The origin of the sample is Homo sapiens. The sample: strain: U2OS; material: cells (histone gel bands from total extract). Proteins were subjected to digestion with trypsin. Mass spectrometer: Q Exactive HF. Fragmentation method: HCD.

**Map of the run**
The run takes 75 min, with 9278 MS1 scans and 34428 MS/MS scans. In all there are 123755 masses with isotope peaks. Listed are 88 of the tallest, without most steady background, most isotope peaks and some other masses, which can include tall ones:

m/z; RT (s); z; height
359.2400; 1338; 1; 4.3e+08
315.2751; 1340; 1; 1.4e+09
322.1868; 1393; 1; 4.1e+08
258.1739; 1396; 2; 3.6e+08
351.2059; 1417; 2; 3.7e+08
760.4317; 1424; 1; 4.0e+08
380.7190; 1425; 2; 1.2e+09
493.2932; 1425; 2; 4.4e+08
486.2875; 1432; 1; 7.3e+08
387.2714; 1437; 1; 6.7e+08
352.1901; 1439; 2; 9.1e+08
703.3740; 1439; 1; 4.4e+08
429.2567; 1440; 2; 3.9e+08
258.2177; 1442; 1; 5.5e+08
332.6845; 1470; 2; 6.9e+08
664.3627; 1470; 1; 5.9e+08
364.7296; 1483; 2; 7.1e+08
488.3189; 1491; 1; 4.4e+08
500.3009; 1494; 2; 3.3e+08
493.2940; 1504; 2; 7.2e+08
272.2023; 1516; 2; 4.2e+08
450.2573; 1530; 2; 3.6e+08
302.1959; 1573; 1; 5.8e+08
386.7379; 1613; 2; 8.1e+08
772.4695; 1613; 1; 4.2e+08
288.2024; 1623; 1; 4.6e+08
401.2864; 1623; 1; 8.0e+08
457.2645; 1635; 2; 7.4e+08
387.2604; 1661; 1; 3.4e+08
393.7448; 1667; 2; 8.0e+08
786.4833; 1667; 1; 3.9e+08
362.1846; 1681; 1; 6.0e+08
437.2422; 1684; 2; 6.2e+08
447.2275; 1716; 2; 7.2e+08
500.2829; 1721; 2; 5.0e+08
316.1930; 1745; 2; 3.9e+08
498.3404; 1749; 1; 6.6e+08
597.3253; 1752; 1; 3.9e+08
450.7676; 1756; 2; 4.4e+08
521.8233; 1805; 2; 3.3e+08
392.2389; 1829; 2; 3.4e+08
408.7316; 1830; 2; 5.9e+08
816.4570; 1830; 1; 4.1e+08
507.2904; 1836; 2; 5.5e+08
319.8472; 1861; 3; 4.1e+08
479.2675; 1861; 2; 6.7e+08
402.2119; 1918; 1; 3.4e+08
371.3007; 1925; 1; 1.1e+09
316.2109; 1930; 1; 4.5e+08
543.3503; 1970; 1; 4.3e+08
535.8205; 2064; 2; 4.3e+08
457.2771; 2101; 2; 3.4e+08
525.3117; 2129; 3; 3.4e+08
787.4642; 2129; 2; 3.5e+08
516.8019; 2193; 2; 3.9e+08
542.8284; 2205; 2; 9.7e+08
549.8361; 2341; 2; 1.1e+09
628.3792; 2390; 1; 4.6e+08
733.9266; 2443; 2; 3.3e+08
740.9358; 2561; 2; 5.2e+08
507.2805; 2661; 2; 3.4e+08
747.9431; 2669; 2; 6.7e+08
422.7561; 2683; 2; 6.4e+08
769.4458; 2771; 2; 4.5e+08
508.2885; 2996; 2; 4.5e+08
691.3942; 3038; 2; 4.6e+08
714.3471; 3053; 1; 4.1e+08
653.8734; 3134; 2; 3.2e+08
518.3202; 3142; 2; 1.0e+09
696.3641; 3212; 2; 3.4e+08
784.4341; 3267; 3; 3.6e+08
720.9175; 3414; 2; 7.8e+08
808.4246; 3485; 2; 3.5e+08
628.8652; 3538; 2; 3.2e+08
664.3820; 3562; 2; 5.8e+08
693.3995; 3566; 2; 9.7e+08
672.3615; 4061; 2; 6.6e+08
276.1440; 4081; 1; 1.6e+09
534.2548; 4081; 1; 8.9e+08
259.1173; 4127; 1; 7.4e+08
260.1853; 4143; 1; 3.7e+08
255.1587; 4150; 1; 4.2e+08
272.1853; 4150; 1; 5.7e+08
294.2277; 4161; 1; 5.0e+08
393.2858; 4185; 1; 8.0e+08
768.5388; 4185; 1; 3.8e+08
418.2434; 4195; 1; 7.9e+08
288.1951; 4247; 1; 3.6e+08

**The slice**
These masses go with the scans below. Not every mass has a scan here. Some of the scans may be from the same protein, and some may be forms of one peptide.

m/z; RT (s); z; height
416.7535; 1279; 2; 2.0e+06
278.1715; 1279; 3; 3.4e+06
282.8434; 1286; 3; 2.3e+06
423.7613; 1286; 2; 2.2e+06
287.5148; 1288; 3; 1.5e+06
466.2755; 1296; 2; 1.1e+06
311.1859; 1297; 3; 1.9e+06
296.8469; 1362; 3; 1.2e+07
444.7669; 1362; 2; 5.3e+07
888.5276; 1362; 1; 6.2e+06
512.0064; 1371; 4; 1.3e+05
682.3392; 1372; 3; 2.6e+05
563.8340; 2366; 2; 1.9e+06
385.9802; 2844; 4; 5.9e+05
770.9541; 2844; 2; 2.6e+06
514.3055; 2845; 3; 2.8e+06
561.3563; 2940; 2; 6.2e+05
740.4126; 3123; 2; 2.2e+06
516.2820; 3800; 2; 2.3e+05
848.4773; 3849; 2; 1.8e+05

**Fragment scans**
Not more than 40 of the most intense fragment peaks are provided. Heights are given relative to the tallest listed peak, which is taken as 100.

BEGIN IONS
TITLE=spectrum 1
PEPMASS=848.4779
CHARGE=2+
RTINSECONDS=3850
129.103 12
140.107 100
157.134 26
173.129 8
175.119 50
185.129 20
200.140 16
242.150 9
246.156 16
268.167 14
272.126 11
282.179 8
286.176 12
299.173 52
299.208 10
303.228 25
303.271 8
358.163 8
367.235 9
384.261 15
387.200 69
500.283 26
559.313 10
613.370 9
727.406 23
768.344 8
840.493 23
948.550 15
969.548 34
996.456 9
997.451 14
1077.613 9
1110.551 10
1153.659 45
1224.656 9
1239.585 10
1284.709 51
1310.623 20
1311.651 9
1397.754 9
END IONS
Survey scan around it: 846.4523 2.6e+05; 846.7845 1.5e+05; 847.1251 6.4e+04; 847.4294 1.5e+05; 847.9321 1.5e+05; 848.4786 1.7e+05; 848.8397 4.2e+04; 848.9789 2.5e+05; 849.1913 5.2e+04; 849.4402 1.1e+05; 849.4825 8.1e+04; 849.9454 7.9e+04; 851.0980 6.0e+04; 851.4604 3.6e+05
Call: LANIMK(+56.03)EINLLPDR (fairly confident, 90%)
Source protein: [Pyruvate dehydrogenase (acetyl-transferring)] kinase isozyme 2, mitochondrial (PDK2, Q15119)
Ions assigned: 157.134 = a2+, 175.119 = y1+, 185.129 = b2+, 299.173 = b3+, 387.200 = y3+, 500.283 = y4+, 613.370 = y5+, 840.493 = y7+, 969.548 = b8+, 1153.659 = y9+, 1284.709 = y10+

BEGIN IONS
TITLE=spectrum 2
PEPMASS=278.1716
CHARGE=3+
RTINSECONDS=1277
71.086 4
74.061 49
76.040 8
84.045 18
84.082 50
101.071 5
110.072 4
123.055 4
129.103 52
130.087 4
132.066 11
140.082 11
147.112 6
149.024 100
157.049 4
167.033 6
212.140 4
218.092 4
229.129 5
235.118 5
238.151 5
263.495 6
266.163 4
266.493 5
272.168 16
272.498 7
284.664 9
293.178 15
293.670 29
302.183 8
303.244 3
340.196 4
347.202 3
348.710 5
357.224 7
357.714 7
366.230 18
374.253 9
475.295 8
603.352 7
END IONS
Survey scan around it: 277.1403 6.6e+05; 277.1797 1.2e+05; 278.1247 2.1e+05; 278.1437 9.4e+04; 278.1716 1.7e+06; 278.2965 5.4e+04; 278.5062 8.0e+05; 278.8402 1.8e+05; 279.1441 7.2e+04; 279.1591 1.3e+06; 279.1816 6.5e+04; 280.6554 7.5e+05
Call: TKQTARK (confident, 98%)
Source protein: Histone H3.1 (H3C1, P68431) (or a close relative)
Ions assigned: 74.061 = y1++, 84.045 = imm(Q-NH3), 84.082 = imm(K-NH3), 101.071 = imm(Q), 129.103 = y1-H2O+, 130.087 = y1-NH3+, 147.112 = y1+, 212.140 = b2-H2O+, 238.151 = y4++, 272.168 = p-H2O+++, 272.498 = p-NH3+++, 293.178 = y5-H2O++, 293.670 = y5-NH3++, 302.183 = y5++, 340.196 = b3-H2O+, 357.224 = y3-NH3+, 357.714 = y6-NH3++, 366.230 = y6++, 374.253 = y3+, 475.295 = y4+, 603.352 = y5+

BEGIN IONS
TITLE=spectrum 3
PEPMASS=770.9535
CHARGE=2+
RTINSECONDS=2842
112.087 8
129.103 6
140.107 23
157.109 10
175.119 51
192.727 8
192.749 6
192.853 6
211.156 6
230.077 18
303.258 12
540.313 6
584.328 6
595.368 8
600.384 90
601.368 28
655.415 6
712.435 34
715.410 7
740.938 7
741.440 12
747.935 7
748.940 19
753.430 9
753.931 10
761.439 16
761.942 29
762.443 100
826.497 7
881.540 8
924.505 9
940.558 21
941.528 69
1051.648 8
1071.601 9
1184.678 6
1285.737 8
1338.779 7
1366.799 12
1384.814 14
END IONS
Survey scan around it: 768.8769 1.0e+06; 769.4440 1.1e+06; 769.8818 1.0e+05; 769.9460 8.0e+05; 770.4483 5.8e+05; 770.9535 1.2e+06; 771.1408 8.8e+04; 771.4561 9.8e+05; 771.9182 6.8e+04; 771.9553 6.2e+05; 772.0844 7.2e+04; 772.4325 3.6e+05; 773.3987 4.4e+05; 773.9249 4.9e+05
Call: RVTIMPKDIQLAR (confident, 99%)
Source protein: Histone H3.1 (H3C1, P68431) (or a close relative)
Ions assigned: 112.087 = imm(R-NH3), 157.109 = y1-H2O+, 175.119 = y1+, 584.328 = b5-NH3+, 600.384 = y5+, 715.410 = y6+, 761.942 = p-H2O++, 762.443 = p-NH3++, 826.497 = b7+, 924.505 = b8-NH3+, 940.558 = y8+, 941.528 = b8+, 1071.601 = y9+, 1184.678 = y10+, 1285.737 = y11+, 1366.799 = b12+, 1384.814 = y12+

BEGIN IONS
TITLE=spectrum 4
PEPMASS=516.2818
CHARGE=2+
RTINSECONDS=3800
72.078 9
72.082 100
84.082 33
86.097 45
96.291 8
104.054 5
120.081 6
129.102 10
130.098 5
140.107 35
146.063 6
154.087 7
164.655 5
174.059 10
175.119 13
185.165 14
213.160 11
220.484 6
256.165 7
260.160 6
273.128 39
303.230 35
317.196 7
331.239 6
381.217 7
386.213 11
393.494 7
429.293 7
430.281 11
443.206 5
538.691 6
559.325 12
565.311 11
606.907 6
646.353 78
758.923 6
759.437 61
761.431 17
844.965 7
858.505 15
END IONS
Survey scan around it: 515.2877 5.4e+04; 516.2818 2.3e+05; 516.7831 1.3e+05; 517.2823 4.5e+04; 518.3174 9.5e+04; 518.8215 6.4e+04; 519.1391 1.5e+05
Call: (+42.01)-MVLSELAAR (confident, 99%)
Source protein: Uncharacterized protein CXorf38 (CXorf38, Q8TB03)
Ions assigned: 72.082 = imm(V), 86.097 = imm(L/I), 104.054 = imm(M), 146.063 = a1+, 174.059 = b1+, 175.119 = y1+, 185.165 = internal VL-CO, 213.160 = internal VL, 256.165 = internal LAA, 273.128 = b2+, 317.196 = y3+, 386.213 = b3+, 430.281 = y4+, 559.325 = y5+, 646.353 = y6+, 759.437 = y7+, 858.505 = y8+

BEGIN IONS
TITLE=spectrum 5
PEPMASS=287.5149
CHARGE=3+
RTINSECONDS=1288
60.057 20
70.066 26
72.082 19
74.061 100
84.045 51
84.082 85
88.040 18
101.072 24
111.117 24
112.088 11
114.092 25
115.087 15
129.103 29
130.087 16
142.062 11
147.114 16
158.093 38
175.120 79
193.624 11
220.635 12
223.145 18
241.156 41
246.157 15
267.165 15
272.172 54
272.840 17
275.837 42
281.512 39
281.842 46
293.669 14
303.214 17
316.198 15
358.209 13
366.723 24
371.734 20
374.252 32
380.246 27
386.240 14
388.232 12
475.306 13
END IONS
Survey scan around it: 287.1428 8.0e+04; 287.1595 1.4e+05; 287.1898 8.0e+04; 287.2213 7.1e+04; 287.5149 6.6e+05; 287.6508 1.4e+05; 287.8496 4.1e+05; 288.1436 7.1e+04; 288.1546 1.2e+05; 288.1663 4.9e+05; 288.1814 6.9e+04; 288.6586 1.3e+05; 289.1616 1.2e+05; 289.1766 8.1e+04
Against scan 2, the neutral mass is about 28.03 Da heavier. Recurring here: scan 2's y1+, y1++, y3+ and y4+. Moved by the same mass, divided by the ion's charge: that scan's y6++ to 380.246.
Call: TK(+28.03)QTARK (leaning, 80%)
Source protein: Histone H3.1 (H3C1, P68431) (or a close relative), if the peptide is right
Ions assigned: 74.061 = y1++, 84.045 = imm(Q-NH3), 84.082 = imm(K-NH3), 101.072 = imm(Q), 112.088 = imm(R-NH3), 129.103 = y1-H2O+, 130.087 = y1-NH3+, 147.114 = y1+, 193.624 = b3++, 241.156 = b2-NH3+, 281.512 = p-H2O+++, 281.842 = p-NH3+++, 293.669 = y5-NH3++, 303.214 = y2+, 371.734 = y6-NH3++, 374.252 = y3+, 380.246 = y6++, 386.240 = b3+, 475.306 = y4+

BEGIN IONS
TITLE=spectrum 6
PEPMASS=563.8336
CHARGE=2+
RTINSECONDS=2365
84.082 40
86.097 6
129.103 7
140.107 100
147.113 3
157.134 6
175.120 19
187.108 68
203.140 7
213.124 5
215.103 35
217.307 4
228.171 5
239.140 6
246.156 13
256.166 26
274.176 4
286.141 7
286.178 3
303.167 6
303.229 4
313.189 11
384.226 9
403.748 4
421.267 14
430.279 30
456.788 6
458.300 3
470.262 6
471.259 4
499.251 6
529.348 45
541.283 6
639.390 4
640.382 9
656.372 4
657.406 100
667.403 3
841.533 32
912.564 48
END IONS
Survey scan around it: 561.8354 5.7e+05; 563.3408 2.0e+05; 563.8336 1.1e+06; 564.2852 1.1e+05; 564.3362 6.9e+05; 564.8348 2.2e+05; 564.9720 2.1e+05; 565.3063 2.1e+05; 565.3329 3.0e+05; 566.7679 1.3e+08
Call: DVAK(+56.03)QVK(+56.03)AR (fairly confident, 90%)
Source protein: Uroporphyrinogen decarboxylase (UROD, P06132)
Ions assigned: 175.120 = y1+, 187.108 = a2+, 215.103 = b2+, 228.171 = internal AK(+56.03)-CO, 246.156 = y2+, 256.166 = internal AK(+56.03), 286.141 = b3+, 313.189 = internal K(+56.03)Q, 384.226 = internal AK(+56.03)Q, 421.267 = y6++, 430.279 = y3+, 456.788 = y7++, 470.262 = b4+, 529.348 = y4+, 640.382 = y5-NH3+, 657.406 = y5+, 841.533 = y6+, 912.564 = y7+

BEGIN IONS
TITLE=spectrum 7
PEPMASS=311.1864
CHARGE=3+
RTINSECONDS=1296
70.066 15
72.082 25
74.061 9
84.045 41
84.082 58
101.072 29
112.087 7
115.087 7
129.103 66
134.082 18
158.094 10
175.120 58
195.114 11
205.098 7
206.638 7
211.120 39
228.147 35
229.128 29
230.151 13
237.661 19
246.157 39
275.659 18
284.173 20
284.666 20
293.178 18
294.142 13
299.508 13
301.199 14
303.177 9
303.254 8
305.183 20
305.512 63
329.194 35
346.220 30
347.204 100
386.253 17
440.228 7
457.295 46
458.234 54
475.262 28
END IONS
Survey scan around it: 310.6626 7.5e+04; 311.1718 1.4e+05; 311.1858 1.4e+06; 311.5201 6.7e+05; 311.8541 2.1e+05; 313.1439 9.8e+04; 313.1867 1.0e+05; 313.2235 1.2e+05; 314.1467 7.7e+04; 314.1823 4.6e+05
Call: ARTKQTAR (confident, 99%)
Source protein: Histone H3.1 (H3C1, P68431) (or a close relative)
Ions assigned: 74.061 = imm(T), 84.045 = imm(Q-NH3), 84.082 = imm(K-NH3), 101.072 = imm(Q), 112.087 = imm(R-NH3), 158.094 = y1-NH3+, 175.120 = y1+, 211.120 = b2-NH3+, 228.147 = b2+, 229.128 = y2-NH3+, 230.151 = internal TK, 246.157 = y2+, 284.173 = b5-H2O++, 284.666 = b5-NH3++, 293.178 = b5++, 301.199 = a3+, 305.183 = p-H2O+++, 305.512 = p-NH3+++, 329.194 = b3+, 347.204 = y3+, 386.253 = internal RTK, 458.234 = y4-NH3+, 475.262 = y4+

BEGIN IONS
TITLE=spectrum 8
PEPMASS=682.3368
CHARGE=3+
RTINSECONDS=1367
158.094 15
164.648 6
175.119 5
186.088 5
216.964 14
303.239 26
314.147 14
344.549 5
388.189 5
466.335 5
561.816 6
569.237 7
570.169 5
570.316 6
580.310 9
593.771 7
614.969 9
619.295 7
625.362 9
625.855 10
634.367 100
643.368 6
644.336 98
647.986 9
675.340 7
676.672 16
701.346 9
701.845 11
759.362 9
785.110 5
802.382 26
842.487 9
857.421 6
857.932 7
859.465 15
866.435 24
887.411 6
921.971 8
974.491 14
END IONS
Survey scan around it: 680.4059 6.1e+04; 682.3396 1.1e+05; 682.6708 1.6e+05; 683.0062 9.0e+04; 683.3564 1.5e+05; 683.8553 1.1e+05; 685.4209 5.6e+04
Call: NAQKSNQN(+0.98)GKDSKPSSTPR (fairly confident, 90%); else NAQKSN(+0.98)QNGKDSKPSSTPR (doubtful, 5%)
Source protein: Nucleophosmin (NPM1, P06748)
Ions assigned (first sequence): 158.094 = a2+, 175.119 = y1+, 186.088 = b2+, 314.147 = b3+, 580.310 = y11++, 593.771 = b11++, 644.336 = y6+, 676.672 = p-NH3+++, 701.346 = b13++, 701.845 = y13++, 802.382 = y15++, 857.421 = y16-H2O++, 857.932 = y16-NH3++, 859.465 = y8+, 866.435 = y16++, 887.411 = b17++, 974.491 = y9+

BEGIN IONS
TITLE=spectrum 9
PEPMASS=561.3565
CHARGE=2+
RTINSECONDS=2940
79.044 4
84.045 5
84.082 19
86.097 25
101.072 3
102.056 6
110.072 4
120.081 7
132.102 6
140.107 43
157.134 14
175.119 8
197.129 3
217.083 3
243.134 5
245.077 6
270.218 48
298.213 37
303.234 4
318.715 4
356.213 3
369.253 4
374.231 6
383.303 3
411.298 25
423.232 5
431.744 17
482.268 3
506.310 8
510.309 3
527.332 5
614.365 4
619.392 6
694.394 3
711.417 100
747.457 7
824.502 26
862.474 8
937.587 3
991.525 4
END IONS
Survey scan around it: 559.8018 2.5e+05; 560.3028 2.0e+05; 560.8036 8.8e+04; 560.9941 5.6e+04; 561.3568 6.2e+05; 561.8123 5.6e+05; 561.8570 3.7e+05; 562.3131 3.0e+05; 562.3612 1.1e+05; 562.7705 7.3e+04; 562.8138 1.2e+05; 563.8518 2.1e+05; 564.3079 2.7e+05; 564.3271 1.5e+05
Call: K(+56.03)LIPSPK(+56.03)AR (fairly confident, 90%)
Source protein: Proline-rich protein 11 (PRR11, Q96HE9)
Ions assigned: 86.097 = imm(L/I), 157.134 = a1+, 175.119 = y1+, 270.218 = a2+, 298.213 = b2+, 356.213 = y6++, 383.303 = a3+, 411.298 = b3+, 510.309 = y4-NH3+, 527.332 = y4+, 614.365 = y5+, 694.394 = y6-NH3+, 711.417 = y6+, 824.502 = y7+, 937.587 = y8+

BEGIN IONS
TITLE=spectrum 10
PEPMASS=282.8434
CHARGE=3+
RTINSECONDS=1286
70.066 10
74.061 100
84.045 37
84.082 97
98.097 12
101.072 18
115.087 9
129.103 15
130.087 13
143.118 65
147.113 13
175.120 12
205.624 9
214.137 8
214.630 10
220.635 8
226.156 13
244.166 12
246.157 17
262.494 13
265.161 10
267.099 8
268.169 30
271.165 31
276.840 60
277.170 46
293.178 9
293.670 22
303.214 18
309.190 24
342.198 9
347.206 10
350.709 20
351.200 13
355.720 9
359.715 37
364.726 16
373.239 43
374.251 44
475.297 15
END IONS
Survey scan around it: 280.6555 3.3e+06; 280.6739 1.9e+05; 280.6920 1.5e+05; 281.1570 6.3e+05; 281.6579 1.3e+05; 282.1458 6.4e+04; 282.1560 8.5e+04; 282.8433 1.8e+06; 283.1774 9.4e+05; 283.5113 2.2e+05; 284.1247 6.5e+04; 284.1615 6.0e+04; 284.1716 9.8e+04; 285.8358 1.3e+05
Compared with scan 2, the neutral mass is about 14.02 Da heavier. Recurring here: that scan's y1+, y1++, y3+ and y4+. Moved by the same mass, divided by the ion's charge: that scan's y6++ to 373.239.
Call: TK(+14.02)QTARK (fairly confident, 90%)
Source protein: Histone H3.1 (H3C1, P68431) (or a close relative)
Ions assigned: 74.061 = y1++, 84.045 = imm(Q-NH3), 84.082 = imm(K-NH3), 101.072 = imm(Q), 129.103 = y1-H2O+, 130.087 = y1-NH3+, 147.113 = y1+, 226.156 = b2-H2O+, 244.166 = b2+, 276.840 = p-H2O+++, 277.170 = p-NH3+++, 293.178 = y5-H2O++, 293.670 = y5-NH3++, 303.214 = y2+, 342.198 = b6-NH3++, 350.709 = b6++, 364.726 = y6-NH3++, 373.239 = y6++, 374.251 = y3+, 475.297 = y4+

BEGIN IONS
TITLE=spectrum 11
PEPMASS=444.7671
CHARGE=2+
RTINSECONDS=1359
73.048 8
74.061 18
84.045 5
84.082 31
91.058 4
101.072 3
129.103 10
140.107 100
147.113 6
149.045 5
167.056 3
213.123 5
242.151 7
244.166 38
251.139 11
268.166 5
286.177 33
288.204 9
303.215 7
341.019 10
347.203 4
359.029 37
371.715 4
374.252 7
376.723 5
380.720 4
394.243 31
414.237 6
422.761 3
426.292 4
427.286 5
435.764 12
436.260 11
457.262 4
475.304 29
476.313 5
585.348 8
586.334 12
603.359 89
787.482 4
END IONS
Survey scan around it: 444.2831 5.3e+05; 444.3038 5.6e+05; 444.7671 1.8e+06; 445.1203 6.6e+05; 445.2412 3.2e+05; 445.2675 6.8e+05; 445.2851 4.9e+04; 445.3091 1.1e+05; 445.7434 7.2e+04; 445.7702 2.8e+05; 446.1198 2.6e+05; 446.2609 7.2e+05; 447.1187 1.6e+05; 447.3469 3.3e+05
Relative to scan 2, the neutral mass is about 56.03 Da heavier. The peaks in common include that scan's y1+, y3+, y4+ and y5+. Shifted by that mass, divided by the ion's charge: scan 2's y6++ to 394.243.
Call: TK(+56.03)QTARK (fairly confident, 90%)
Source protein: Histone H3.1 (H3C1, P68431) (or a close relative)
Ions assigned: 74.061 = a1+, 84.045 = imm(Q-NH3), 84.082 = imm(K-NH3), 101.072 = imm(Q), 129.103 = y1-H2O+, 147.113 = y1+, 268.166 = b2-H2O+, 286.177 = b2+, 303.215 = y2+, 371.715 = b6++, 374.252 = y3+, 394.243 = y6++, 414.237 = b3+, 435.764 = p-H2O++, 475.304 = y4+, 585.348 = y5-H2O+, 586.334 = y5-NH3+, 603.359 = y5+, 787.482 = y6+

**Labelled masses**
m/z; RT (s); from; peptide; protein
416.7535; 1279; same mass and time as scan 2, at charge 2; TKQTARK; H3C1 (or a close relative)
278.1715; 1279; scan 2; TKQTARK; H3C1 (or a close relative)
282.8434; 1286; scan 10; TK(+14.02)QTARK; H3C1 (or a close relative)
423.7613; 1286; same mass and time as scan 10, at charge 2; TK(+14.02)QTARK; H3C1 (or a close relative)
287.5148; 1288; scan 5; TK(+28.03)QTARK (uncertain); H3C1 (or a close relative), if the peptide is right
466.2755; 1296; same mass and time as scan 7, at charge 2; ARTKQTAR; H3C1 (or a close relative)
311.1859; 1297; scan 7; ARTKQTAR; H3C1 (or a close relative)
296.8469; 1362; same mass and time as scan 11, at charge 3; TK(+56.03)QTARK; H3C1 (or a close relative)
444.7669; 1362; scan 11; TK(+56.03)QTARK; H3C1 (or a close relative)
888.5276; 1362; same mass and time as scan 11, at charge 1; TK(+56.03)QTARK; H3C1 (or a close relative)
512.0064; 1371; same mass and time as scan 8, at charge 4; NAQKSNQN(+0.98)GKDSKPSSTPR (site uncertain); NPM1
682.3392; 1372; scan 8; NAQKSNQN(+0.98)GKDSKPSSTPR (site uncertain); NPM1
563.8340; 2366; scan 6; DVAK(+56.03)QVK(+56.03)AR; UROD
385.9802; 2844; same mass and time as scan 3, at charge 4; RVTIMPKDIQLAR; H3C1 (or a close relative)
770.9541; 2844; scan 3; RVTIMPKDIQLAR; H3C1 (or a close relative)
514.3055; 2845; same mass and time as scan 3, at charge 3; RVTIMPKDIQLAR; H3C1 (or a close relative)
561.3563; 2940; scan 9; K(+56.03)LIPSPK(+56.03)AR; PRR11
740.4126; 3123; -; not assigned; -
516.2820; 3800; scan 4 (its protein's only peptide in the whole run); (+42.01)-MVLSELAAR; CXorf38 (rests on one peptide)
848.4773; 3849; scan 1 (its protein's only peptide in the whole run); LANIMK(+56.03)EINLLPDR; PDK2 (rests on one peptide)

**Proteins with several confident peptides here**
- Scans 2, 3, 7, 10 and 11: 3 peptides of Histone H3.1 (H3C1, P68431). These scans cover residues 2-10 and 117-129 of its 136 residues. Each could also come from a close relative. Scan 5 may belong here too.